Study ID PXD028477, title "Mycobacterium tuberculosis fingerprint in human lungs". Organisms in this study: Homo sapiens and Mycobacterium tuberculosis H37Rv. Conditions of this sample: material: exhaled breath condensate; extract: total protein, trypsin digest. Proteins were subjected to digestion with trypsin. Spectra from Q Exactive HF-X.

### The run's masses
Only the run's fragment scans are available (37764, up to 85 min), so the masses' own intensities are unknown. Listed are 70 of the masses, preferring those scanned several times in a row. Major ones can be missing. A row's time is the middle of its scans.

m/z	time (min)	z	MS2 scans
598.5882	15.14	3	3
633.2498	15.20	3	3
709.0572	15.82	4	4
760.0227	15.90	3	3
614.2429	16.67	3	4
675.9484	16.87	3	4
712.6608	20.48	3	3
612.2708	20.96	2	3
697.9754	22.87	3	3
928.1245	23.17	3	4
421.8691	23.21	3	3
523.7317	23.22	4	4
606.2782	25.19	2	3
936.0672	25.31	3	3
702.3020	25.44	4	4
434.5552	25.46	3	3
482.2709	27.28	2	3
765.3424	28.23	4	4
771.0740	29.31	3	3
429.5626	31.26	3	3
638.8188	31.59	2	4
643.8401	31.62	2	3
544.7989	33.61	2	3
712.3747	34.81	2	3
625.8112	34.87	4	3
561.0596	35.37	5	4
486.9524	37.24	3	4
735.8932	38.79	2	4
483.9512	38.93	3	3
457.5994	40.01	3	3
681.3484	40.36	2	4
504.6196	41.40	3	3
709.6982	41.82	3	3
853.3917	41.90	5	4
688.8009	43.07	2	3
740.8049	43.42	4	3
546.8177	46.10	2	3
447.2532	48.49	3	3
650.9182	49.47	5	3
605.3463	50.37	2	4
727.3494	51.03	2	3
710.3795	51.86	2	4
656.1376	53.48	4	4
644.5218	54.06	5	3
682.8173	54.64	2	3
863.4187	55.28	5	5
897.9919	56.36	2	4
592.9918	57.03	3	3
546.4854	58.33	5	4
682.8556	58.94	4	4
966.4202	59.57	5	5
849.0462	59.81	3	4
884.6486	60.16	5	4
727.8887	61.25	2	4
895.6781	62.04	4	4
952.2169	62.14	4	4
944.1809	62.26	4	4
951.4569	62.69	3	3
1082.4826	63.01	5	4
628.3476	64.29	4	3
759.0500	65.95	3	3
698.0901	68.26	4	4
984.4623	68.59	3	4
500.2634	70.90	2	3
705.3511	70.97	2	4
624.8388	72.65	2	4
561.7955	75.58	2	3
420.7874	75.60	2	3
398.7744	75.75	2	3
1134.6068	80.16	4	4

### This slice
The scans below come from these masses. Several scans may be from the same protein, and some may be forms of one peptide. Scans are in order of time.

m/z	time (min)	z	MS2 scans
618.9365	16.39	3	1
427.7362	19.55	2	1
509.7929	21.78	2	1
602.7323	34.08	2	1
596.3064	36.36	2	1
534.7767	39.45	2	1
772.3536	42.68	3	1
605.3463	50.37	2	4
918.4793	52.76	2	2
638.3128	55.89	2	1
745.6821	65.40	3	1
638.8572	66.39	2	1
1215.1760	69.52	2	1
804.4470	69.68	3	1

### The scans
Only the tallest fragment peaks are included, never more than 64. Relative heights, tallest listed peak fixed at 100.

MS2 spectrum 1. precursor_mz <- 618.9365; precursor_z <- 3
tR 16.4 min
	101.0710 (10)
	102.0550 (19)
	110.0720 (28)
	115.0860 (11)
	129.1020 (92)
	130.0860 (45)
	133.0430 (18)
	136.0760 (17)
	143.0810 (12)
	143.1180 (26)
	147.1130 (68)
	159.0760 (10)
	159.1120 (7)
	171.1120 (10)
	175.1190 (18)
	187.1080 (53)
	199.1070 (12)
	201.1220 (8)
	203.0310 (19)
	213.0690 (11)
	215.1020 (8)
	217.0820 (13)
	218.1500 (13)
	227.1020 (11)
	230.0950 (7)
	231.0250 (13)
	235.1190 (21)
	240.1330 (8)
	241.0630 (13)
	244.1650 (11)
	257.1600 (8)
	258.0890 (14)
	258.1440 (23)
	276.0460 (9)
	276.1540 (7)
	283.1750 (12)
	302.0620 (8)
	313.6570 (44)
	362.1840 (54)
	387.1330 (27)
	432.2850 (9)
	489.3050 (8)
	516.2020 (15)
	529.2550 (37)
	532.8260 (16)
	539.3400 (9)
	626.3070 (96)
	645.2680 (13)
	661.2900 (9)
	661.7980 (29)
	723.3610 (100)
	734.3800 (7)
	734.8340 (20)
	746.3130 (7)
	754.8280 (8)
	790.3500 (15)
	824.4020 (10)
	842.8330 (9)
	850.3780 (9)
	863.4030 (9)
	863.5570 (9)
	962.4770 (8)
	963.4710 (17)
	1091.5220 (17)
Assigned peaks: 175.1190 [y1], 529.2550 [y4], 626.3070 [y5], 313.6570 [y5(2+)], 723.3610 [y6], 362.1840 [y6(2+)], 824.4020 [y7], 734.8340 [y12(2+)], 258.0890 [b2], 387.1330 [b3], 516.2020 [b8(2+)], 790.3500 [y13-H2O(2+)], 133.0430 [a1], 230.0950 [a2], 645.2680 [int. PK[Carbamidomethyl]SC[Carbamidomethyl]D], 746.3130 [int. PK[Carbamidomethyl]SC[Carbamidomethyl]DT], 102.0550 [E immonium]
Best candidate: C[Carbamidomethyl]PEPK[Carbamidomethyl]SC[Carbamidomethyl]DTPPPC[Carbamidomethyl]PR (0.65); C[Carbamidomethyl]PEPKSC[Carbamidomethyl]D[Carbamidomethyl]TPPPC[Carbamidomethyl]PR (0.05); other (0.30)
Too few site-determining ions to place the modification firmly.
Source protein: Immunoglobulin heavy constant gamma 3 (IGHG3, P01860), if the peptide is right

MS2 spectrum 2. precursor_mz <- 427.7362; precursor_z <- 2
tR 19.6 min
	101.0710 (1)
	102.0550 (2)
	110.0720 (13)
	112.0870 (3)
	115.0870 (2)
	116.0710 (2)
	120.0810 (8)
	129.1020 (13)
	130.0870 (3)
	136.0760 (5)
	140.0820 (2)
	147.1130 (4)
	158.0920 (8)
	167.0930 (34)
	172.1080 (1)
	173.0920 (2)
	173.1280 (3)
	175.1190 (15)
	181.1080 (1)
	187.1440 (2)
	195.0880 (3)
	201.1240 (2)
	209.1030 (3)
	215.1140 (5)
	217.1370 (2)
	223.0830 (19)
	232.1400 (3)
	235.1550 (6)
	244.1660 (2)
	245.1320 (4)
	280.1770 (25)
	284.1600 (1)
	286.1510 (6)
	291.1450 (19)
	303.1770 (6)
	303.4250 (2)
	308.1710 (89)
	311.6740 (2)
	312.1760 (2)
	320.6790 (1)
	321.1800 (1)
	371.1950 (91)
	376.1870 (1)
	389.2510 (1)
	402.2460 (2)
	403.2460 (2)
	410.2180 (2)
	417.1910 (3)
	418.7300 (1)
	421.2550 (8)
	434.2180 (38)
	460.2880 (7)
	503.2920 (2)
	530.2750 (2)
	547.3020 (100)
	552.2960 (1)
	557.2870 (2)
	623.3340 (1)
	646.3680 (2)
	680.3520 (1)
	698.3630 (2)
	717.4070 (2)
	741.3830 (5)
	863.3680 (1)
Assigned peaks: 175.1190 [y1], 232.1400 [y2], 303.1770 [y3], 434.2180 [y4], 547.3020 [y5], 741.3830 [y6], 371.1950 [y6(2+)], 308.1710 [b2], 421.2550 [b3], 552.2960 [b4], 623.3340 [b5], 680.3520 [b6], 158.0920 [y1-NH3], 215.1140 [y2-NH3], 286.1510 [y3-NH3], 417.1910 [y4-NH3], 530.2750 [y5-NH3], 403.2460 [b3-H2O], 280.1770 [a2], 418.7300 [parent-H2O(2+)], 217.1370 [int. IM-CO], 245.1320 [int. IM], 110.0720 [H immonium], 112.0870 [R-NH3 immonium]
Best candidate: LH[Carbamidomethyl]IMAGR (0.90)
Source protein: Hemopexin (HPX, P02790) (or a close relative)

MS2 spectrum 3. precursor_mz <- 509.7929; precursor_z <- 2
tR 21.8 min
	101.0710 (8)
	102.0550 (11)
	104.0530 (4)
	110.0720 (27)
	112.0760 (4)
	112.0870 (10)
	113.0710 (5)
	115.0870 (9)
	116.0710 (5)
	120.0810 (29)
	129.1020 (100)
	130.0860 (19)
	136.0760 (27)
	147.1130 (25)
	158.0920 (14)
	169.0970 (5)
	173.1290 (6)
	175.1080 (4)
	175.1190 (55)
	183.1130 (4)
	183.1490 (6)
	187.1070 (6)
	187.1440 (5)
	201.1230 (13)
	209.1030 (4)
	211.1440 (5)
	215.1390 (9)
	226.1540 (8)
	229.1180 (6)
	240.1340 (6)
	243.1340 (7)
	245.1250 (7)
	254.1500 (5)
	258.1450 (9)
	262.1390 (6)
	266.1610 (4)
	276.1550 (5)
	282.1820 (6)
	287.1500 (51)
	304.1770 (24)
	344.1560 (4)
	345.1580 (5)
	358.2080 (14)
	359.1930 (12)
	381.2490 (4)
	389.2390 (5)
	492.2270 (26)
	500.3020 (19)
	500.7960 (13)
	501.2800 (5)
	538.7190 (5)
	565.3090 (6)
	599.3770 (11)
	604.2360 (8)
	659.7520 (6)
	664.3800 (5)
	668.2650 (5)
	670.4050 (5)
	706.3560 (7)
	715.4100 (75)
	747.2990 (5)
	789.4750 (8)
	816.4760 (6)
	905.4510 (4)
Assigned peaks: 175.1190 [y1], 715.4100 [y7], 358.2080 [y7(2+)], 304.1770 [b2], 670.4050 [b6], 158.0920 [y1-NH3], 245.1250 [y2-NH3], 287.1500 [b2-NH3], 501.2800 [parent-NH3(2+)], 254.1500 [int. PGV], 112.0870 [R-NH3 immonium], 120.0810 [F immonium]
Best candidate: FRPGVLSSR (0.35); other (0.65)
Source protein: Inter-alpha-trypsin inhibitor heavy chain H4 (ITIH4, Q14624), if the peptide is right

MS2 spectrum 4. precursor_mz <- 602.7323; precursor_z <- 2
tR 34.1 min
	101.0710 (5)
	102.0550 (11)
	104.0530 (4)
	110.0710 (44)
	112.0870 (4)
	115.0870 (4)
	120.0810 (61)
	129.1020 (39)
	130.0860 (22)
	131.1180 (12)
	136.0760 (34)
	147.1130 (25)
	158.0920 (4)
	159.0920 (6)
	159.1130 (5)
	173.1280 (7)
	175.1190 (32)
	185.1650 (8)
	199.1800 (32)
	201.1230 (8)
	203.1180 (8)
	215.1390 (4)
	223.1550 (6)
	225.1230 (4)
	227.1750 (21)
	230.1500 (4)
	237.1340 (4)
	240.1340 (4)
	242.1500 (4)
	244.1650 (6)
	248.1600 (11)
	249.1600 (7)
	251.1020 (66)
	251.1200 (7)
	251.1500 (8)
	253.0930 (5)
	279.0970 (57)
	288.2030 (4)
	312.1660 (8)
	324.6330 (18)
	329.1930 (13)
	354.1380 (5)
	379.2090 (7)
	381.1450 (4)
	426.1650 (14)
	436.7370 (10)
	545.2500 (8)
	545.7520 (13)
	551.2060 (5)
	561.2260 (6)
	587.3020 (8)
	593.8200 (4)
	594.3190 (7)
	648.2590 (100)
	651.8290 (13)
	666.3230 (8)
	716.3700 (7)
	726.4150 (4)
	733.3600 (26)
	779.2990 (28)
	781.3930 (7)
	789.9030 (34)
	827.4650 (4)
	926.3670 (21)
Assigned peaks: 175.1190 [y1], 329.1930 [y3], 551.2060 [y4], 648.2590 [y5], 324.6330 [y5(2+)], 779.2990 [y6], 926.3670 [y7], 279.0970 [b2], 426.1650 [b3], 158.0920 [y1-NH3], 312.1660 [y3-NH3], 251.1020 [a2], 104.0530 [M immonium], 112.0870 [R-NH3 immonium], 120.0810 [F immonium], 136.0760 [Y immonium]
Best candidate: DYFMPC[Cysteinyl]PGR (0.90)
Source protein: Hemopexin (HPX, P02790)

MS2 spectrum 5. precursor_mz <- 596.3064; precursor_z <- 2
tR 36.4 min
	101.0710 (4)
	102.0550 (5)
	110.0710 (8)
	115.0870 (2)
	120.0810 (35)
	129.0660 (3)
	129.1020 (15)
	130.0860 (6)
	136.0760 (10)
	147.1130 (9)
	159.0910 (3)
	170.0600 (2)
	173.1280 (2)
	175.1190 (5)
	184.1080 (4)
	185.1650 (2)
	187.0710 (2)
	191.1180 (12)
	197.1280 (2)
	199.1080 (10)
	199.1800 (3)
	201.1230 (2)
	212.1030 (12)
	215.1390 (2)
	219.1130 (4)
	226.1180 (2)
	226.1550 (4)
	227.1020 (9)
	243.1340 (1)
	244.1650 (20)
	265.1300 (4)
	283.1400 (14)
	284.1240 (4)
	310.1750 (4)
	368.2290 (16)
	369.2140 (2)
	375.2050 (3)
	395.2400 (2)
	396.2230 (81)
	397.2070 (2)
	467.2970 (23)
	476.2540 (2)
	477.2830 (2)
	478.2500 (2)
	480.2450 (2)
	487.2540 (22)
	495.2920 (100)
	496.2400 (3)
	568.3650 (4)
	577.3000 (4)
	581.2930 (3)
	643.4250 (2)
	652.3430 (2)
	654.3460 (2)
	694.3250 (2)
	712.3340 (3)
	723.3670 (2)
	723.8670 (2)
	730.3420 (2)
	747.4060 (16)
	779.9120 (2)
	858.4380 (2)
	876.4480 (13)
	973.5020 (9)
Assigned peaks: 147.1130 [y1], 244.1650 [y2], 375.2050 [y3], 476.2540 [y4], 577.3000 [y5], 747.4060 [y7], 876.4480 [y8], 973.5020 [y9], 487.2540 [y9(2+)], 219.1130 [b2], 129.1020 [y1-H2O], 130.0860 [y1-NH3], 226.1550 [y2-H2O], 858.4380 [y8-H2O], 478.2500 [y9-H2O(2+)], 191.1180 [a2], 284.1240 [int. PEG], 397.2070 [int. PEGL], 102.0550 [E immonium], 120.0810 [F immonium]
Best candidate: FAPEGLTTMPK (0.99)
Source protein: Inter-alpha-trypsin inhibitor heavy chain H4 (ITIH4, Q14624)

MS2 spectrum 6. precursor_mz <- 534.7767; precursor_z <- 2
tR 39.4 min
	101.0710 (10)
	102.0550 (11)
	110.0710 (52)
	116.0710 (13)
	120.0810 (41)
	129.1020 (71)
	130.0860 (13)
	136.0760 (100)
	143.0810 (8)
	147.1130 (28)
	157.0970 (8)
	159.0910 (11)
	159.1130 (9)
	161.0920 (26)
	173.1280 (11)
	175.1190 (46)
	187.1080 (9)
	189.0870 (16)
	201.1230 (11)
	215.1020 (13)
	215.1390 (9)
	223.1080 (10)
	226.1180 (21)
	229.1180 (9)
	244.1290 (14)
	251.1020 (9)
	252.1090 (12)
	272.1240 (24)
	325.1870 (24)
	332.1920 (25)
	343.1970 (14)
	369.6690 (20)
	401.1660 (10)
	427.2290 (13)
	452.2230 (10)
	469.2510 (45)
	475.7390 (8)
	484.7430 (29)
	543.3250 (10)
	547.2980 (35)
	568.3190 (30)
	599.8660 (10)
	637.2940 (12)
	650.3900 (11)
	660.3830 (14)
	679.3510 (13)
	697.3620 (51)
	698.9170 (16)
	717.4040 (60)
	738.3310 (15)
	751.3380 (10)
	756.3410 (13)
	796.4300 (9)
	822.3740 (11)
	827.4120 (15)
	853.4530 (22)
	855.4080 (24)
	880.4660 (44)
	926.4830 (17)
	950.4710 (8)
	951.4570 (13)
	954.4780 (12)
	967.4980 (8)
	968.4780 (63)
Assigned peaks: 175.1190 [y1], 547.2980 [y4], 660.3830 [y5], 717.4040 [y6], 880.4660 [y7], 967.4980 [y8], 189.0870 [b2], 950.4710 [y8-NH3], 475.7390 [y8-NH3(2+)], 161.0920 [a2], 136.0760 [Y immonium], 159.0910 [W immonium]
Best candidate: TSYGISWVR (0.99)
Source protein: Immunoglobulin heavy variable 1-18 (IGHV1-18, A0A0C4DH31)

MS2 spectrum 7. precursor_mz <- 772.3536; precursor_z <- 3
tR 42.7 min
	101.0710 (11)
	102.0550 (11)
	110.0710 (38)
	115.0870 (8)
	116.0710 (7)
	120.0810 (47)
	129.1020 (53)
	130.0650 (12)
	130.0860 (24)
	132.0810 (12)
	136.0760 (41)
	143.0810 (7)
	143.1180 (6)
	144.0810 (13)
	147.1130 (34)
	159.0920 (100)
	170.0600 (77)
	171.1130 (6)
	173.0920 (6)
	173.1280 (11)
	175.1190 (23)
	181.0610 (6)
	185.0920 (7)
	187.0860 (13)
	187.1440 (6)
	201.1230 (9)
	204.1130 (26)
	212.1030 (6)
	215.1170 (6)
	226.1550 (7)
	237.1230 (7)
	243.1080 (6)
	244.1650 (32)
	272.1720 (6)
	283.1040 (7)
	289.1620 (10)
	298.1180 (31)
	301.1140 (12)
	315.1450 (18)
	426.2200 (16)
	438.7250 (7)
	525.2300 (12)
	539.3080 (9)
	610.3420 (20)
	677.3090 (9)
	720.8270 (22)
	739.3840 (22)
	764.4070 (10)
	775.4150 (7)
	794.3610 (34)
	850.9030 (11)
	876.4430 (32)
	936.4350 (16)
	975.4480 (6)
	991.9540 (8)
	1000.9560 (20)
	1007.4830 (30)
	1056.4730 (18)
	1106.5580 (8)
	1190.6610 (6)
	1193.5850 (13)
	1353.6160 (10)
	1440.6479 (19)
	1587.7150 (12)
Assigned peaks: 175.1190 [y1], 289.1620 [y2], 426.2200 [y3], 539.3080 [y4], 610.3420 [y5], 739.3840 [y6], 876.4430 [y7], 438.7250 [y7(2+)], 1007.4830 [y8], 1106.5580 [y9], 1193.5850 [y10], 1353.6160 [y11], 677.3090 [y11(2+)], 1440.6479 [y12], 720.8270 [y12(2+)], 1587.7150 [y13], 794.3610 [y13(2+)], 850.9030 [y14(2+)], 936.4350 [y16(2+)], 1000.9560 [y17(2+)], 315.1450 [b2], 991.9540 [y17-H2O(2+)], 1056.4730 [y18-NH3(2+)], 298.1180 [b2-NH3], 301.1140 [int. Q[Deamidated]GN], 101.0710 [Q immonium], 102.0550 [E immonium], 110.0710 [H immonium], 120.0810 [F immonium], 159.0920 [W immonium]
Best candidate: WQQ[Deamidated]GNIFSC[Carbamidomethyl]SVMHEALHNR (0.95)
Source protein: Immunoglobulin heavy constant gamma 3 (IGHG3, P01860)

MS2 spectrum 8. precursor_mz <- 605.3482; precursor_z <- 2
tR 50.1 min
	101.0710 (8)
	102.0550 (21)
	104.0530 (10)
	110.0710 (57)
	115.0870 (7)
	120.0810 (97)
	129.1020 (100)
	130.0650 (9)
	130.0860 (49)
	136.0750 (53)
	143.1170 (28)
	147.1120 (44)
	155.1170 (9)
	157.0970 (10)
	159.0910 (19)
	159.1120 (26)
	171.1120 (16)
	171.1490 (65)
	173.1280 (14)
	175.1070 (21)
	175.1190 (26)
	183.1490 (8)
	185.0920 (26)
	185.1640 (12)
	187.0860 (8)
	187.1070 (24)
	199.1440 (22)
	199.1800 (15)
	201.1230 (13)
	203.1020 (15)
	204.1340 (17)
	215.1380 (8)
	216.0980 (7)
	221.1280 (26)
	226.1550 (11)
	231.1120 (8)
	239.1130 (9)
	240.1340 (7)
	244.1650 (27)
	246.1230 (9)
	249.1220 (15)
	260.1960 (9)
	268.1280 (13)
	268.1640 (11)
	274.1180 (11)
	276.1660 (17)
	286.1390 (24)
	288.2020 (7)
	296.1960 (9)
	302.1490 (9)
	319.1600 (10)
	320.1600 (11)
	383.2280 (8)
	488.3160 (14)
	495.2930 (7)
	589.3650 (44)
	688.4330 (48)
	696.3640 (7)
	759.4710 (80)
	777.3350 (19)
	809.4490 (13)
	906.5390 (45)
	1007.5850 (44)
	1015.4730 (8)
Assigned peaks: 175.1190 [y1], 288.2020 [y2], 488.3160 [y4], 589.3650 [y5], 688.4330 [y6], 759.4710 [y7], 906.5390 [y8], 1007.5850 [y9], 203.1020 [b2], 495.2930 [y9-H2O(2+)], 185.0920 [b2-H2O], 286.1390 [b3-H2O], 175.1070 [a2], 302.1490 [int. TFA-H2O], 320.1600 [int. TFA], 120.0810 [F immonium]
Best candidate: TTTFAVTSILR (0.99)
Source protein: Immunoglobulin heavy constant alpha 1 (IGHA1, P01876)

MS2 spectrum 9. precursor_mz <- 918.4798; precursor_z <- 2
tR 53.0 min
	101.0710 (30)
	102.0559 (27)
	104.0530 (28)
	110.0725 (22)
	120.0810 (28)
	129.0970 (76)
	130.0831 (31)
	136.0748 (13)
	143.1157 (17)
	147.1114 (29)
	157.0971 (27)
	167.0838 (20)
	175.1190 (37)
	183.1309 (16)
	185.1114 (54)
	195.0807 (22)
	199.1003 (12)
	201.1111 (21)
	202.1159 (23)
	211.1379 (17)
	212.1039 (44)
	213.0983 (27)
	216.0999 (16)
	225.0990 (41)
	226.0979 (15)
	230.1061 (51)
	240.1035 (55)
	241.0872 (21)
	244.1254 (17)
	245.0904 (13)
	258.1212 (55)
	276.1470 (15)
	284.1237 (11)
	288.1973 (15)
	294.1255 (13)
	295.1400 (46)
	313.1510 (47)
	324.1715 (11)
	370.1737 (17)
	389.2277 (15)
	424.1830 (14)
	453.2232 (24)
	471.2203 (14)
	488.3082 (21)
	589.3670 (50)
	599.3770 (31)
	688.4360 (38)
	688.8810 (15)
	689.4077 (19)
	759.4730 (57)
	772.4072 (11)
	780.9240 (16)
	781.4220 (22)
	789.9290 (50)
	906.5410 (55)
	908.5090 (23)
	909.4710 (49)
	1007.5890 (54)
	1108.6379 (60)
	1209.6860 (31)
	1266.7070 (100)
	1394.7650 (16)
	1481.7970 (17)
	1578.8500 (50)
Relative to scan 8, the neutral mass is about 626.26 Da heavier. The peaks in common include scan 8's y1, y5, y6, y7, y8 and y9.
Assigned peaks: 175.1190 [y1], 589.3670 [y5], 688.4360 [y6], 759.4730 [y7], 906.5410 [y8], 1007.5890 [y9], 1108.6379 [y10], 1209.6860 [y11], 1266.7070 [y12], 1394.7650 [y13], 1481.7970 [y14], 1578.8500 [y15], 789.9290 [y15(2+)], 688.8810 [y13-H2O(2+)], 780.9240 [y15-H2O(2+)], 781.4220 [y15-NH3(2+)], 424.1830 [b4-H2O], 101.0710 [a1], 909.4710 [parent-H2O(2+)], 216.0999 [int. SQ], 295.1400 [int. PSQ-H2O], 313.1510 [int. PSQ], 370.1737 [int. PSQG], 471.2203 [int. PSQGT], 102.0559 [E immonium], 120.0810 [F immonium]
Best candidate: QEPSQGTTTFAVTSILR (0.99)
Source protein: Immunoglobulin heavy constant alpha 1 (IGHA1, P01876)

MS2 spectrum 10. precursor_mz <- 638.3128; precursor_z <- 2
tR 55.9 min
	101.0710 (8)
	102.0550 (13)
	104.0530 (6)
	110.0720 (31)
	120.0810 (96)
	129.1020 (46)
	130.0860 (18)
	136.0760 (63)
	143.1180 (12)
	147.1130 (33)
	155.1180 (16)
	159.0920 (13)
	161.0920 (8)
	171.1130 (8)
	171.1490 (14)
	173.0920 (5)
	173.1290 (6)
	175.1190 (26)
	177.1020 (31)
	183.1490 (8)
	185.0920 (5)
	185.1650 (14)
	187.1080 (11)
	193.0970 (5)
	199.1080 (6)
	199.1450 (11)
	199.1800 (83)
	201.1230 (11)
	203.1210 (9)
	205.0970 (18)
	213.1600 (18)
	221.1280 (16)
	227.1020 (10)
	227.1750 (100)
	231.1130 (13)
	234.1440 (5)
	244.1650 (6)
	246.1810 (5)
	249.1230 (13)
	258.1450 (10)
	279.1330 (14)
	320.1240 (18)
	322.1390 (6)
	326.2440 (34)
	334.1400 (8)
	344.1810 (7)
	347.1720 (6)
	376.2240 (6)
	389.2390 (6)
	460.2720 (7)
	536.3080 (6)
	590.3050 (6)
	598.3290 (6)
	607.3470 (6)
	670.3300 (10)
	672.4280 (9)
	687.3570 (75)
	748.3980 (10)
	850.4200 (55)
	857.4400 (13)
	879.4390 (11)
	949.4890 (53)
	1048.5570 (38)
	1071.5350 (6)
Assigned peaks: 147.1130 [y1], 389.2390 [y3], 536.3080 [y4], 607.3470 [y5], 857.4400 [y7], 1071.5350 [y9], 205.0970 [b2], 320.1240 [b3], 129.1020 [y1-H2O], 130.0860 [y1-NH3], 258.1450 [y2-H2O], 177.1020 [a2], 322.1390 [int. SYA], 102.0550 [E immonium], 120.0810 [F immonium], 136.0760 [Y immonium]
Best candidate: GFDVSYAFLEK (0.95)
Source protein: Inter-alpha-trypsin inhibitor heavy chain H4 (ITIH4, Q14624)

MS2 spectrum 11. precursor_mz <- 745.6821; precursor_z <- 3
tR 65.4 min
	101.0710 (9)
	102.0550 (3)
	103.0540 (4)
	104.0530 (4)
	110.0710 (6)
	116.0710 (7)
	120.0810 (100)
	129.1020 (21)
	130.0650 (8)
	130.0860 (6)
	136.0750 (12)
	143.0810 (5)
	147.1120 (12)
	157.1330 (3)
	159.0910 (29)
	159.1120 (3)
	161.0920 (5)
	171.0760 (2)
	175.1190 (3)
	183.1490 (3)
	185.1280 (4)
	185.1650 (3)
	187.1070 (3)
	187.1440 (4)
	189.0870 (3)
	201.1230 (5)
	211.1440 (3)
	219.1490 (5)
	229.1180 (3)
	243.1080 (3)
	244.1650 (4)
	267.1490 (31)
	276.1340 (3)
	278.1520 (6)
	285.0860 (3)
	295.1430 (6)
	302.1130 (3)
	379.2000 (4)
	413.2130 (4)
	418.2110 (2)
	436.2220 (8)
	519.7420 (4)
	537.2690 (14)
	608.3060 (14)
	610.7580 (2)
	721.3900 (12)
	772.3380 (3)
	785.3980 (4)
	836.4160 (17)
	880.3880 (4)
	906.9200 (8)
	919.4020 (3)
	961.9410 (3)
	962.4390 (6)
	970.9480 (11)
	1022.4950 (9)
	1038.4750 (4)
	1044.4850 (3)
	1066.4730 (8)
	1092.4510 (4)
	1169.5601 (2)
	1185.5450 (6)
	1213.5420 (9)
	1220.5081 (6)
Assigned peaks: 147.1120 [y1], 278.1520 [y2], 379.2000 [y3], 436.2220 [y4], 537.2690 [y5], 608.3060 [y6], 721.3900 [y7], 836.4160 [y8], 1022.4950 [y9], 1169.5601 [y10], 906.9200 [y15(2+)], 970.9480 [y16(2+)], 1044.4850 [y17(2+)], 295.1430 [b2], 880.3880 [b7], 1066.4730 [b8], 1213.5420 [b9], 129.1020 [y1-H2O], 130.0860 [y1-NH3], 418.2110 [y4-H2O], 961.9410 [y16-H2O(2+)], 962.4390 [y16-NH3(2+)], 267.1490 [a2], 1038.4750 [a8], 1185.5450 [a9], 157.1330 [int. LA-CO], 185.1280 [int. LA], 201.1230 [int. DL-CO], 229.1180 [int. DL], 276.1340 [int. FQ], 302.1130 [int. WD], 101.0710 [Q immonium], 102.0550 [E immonium], 104.0530 [M immonium], 120.0810 [F immonium], 159.0910 [W immonium]
Best candidate: FFQGDREWFWDLATGTMK (0.99)
Source protein: Hemopexin (HPX, P02790)

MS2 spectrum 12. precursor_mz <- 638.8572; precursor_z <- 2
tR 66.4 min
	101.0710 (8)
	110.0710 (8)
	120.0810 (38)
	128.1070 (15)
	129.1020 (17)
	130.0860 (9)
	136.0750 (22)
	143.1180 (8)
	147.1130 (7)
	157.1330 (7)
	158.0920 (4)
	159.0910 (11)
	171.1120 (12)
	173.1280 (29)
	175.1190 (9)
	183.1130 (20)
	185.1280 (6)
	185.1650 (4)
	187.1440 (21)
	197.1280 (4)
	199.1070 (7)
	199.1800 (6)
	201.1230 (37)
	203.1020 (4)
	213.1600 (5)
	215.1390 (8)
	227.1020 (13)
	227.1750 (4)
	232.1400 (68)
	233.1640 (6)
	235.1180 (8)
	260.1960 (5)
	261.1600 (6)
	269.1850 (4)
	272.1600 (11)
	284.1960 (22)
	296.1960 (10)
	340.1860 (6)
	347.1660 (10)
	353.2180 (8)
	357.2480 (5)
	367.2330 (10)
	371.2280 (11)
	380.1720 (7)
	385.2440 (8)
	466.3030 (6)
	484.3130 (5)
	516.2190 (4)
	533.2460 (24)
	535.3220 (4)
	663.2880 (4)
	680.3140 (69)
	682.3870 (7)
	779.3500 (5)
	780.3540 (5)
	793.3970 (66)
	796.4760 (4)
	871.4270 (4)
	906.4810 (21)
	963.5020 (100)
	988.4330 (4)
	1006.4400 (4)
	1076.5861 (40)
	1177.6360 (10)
Assigned peaks: 175.1190 [y1], 232.1400 [y2], 347.1660 [y3], 533.2460 [y4], 680.3140 [y5], 793.3970 [y6], 906.4810 [y7], 963.5020 [y8], 1076.5861 [y9], 1177.6360 [y10], 201.1230 [b2], 371.2280 [b4], 484.3130 [b5], 158.0920 [y1-NH3], 516.2190 [y4-NH3], 663.2880 [y5-NH3], 183.1130 [b2-H2O], 296.1960 [b3-H2O], 353.2180 [b4-H2O], 466.3030 [b5-H2O], 173.1280 [a2], 143.1180 [int. IG-CO], 171.1120 [int. IG], 187.1440 [int. TI-CO], 197.1280 [int. TI-H2O], 199.1800 [int. LL-CO], 215.1390 [int. TI], 227.1750 [int. LL], 233.1640 [int. LF-CO], 261.1600 [int. LF], 272.1600 [int. TIG], 284.1960 [int. IGL], 385.2440 [int. TIGL], 120.0810 [F immonium], 159.0910 [W immonium]
Best candidate: VTIGLLFWDGR (0.99)
Source protein: Inter-alpha-trypsin inhibitor heavy chain H4 (ITIH4, Q14624)

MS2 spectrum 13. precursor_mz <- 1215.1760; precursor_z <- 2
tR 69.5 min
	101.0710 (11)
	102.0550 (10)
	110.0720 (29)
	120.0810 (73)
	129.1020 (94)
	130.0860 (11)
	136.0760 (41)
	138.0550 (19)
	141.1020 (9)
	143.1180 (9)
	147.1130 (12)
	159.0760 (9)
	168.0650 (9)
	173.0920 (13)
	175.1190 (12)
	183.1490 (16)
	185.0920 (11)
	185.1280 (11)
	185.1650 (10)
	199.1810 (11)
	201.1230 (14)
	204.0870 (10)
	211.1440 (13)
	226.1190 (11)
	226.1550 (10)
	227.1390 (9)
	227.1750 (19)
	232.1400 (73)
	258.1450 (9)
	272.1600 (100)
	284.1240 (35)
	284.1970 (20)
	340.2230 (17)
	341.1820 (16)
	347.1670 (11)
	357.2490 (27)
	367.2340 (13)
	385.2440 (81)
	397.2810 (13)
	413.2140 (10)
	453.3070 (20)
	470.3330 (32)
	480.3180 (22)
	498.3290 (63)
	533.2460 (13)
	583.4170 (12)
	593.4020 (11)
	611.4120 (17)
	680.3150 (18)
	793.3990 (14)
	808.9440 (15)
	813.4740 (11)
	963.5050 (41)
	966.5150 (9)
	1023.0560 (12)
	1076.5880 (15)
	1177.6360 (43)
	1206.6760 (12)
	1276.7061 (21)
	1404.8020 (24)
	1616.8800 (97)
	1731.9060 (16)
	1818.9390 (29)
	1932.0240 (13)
Relative to scan 12, this peptide measures about 1152.64 Da heavier. The peaks in common include that scan's y2, y3, y4, y5, y6, y8, y9 and y10.
Assigned peaks: 175.1190 [y1], 232.1400 [y2], 347.1670 [y3], 533.2460 [y4], 680.3150 [y5], 793.3990 [y6], 963.5050 [y8], 1076.5880 [y9], 1177.6360 [y10], 1276.7061 [y11], 1404.8020 [y12], 1616.8800 [y14], 808.9440 [y14(2+)], 1731.9060 [y15], 1818.9390 [y16], 1932.0240 [y17], 966.5150 [y17(2+)], 1023.0560 [y18(2+)], 159.0760 [b2], 272.1600 [b3], 385.2440 [b4], 498.3290 [b5], 611.4120 [b6], 813.4740 [b8], 367.2340 [b4-H2O], 480.3180 [b5-H2O], 593.4020 [b6-H2O], 357.2490 [a4], 470.3330 [a5], 583.4170 [a6], 199.1810 [int. LL-CO], 201.1230 [int. LS], 227.1750 [int. LL], 284.1970 [int. GLL], 341.1820 [int. PDK], 397.2810 [int. GLLL], 120.0810 [F immonium]
Best candidate: TGLLLLSDPDKVTIGLLFWDGR (0.99)
Source protein: Inter-alpha-trypsin inhibitor heavy chain H4 (ITIH4, Q14624)

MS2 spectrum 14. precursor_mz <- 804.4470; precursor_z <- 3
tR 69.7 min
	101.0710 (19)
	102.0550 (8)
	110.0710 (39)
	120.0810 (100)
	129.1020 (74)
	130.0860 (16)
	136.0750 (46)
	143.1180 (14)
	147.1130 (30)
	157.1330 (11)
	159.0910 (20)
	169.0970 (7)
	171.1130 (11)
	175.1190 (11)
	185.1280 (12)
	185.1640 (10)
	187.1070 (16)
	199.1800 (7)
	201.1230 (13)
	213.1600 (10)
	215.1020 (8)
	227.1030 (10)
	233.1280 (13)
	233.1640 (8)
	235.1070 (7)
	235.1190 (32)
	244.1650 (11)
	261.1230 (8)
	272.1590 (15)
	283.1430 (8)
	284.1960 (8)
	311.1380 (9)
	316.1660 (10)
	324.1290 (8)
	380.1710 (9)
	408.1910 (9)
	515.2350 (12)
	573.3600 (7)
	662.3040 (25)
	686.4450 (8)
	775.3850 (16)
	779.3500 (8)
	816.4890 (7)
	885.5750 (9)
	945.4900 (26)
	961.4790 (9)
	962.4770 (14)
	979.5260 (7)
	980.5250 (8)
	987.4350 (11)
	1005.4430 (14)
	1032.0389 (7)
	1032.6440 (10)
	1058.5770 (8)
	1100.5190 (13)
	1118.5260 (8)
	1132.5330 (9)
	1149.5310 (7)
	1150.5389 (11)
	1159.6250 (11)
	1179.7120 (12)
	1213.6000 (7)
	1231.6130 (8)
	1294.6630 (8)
Assigned peaks: 175.1190 [y1], 515.2350 [y4], 662.3040 [y5], 775.3850 [y6], 945.4900 [y8], 1058.5770 [y9], 1159.6250 [y10], 272.1590 [b3], 244.1650 [a3], 284.1960 [int. GLL], 120.0810 [F immonium], 159.0910 [W immonium]
Best candidate: TGLLLLSDPDKVTIGLLFWD[Dehydrated]GR (0.40); other (0.60)
Source protein: Inter-alpha-trypsin inhibitor heavy chain H4 (ITIH4, Q14624), if the peptide is right

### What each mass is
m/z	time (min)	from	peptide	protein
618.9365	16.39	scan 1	C[Carbamidomethyl]PEPK[Carbamidomethyl]SC[Carbamidomethyl]DTPPPC[Carbamidomethyl]PR (uncertain)	IGHG3, if the peptide is right
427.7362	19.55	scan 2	LH[Carbamidomethyl]IMAGR	HPX (or a close relative)
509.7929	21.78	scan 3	FRPGVLSSR (only a guess)	ITIH4, if the peptide is right
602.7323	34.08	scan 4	DYFMPC[Cysteinyl]PGR	HPX
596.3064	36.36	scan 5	FAPEGLTTMPK	ITIH4
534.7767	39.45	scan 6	TSYGISWVR	IGHV1-18
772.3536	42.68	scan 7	WQQ[Deamidated]GNIFSC[Carbamidomethyl]SVMHEALHNR	IGHG3
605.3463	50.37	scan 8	TTTFAVTSILR	IGHA1
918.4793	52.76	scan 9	QEPSQGTTTFAVTSILR	IGHA1
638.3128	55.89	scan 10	GFDVSYAFLEK	ITIH4
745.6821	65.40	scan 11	FFQGDREWFWDLATGTMK	HPX
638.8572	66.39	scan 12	VTIGLLFWDGR	ITIH4
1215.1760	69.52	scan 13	TGLLLLSDPDKVTIGLLFWDGR	ITIH4
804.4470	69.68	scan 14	TGLLLLSDPDKVTIGLLFWD[Dehydrated]GR (only a guess)	ITIH4, if the peptide is right

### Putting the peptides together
- Scans 2, 4 and 11: 3 peptides of Hemopexin (HPX, P02790). These scans cover residues 161-178, 226-234 and 372-378 of its 462 residues. 1 of the peptides could also come from a close relative.
- Scans 5, 10, 12 and 13: 4 peptides of Inter-alpha-trypsin inhibitor heavy chain H4 (ITIH4, Q14624). These scans cover residues 263-273, 418-428 and 832-853 of its 930 residues. Scans 3 and 14 may belong here too.
- Scans 8 and 9: 2 peptides of Immunoglobulin heavy constant alpha 1 (IGHA1, P01876). These scans cover residues 283-299 of its 398 residues.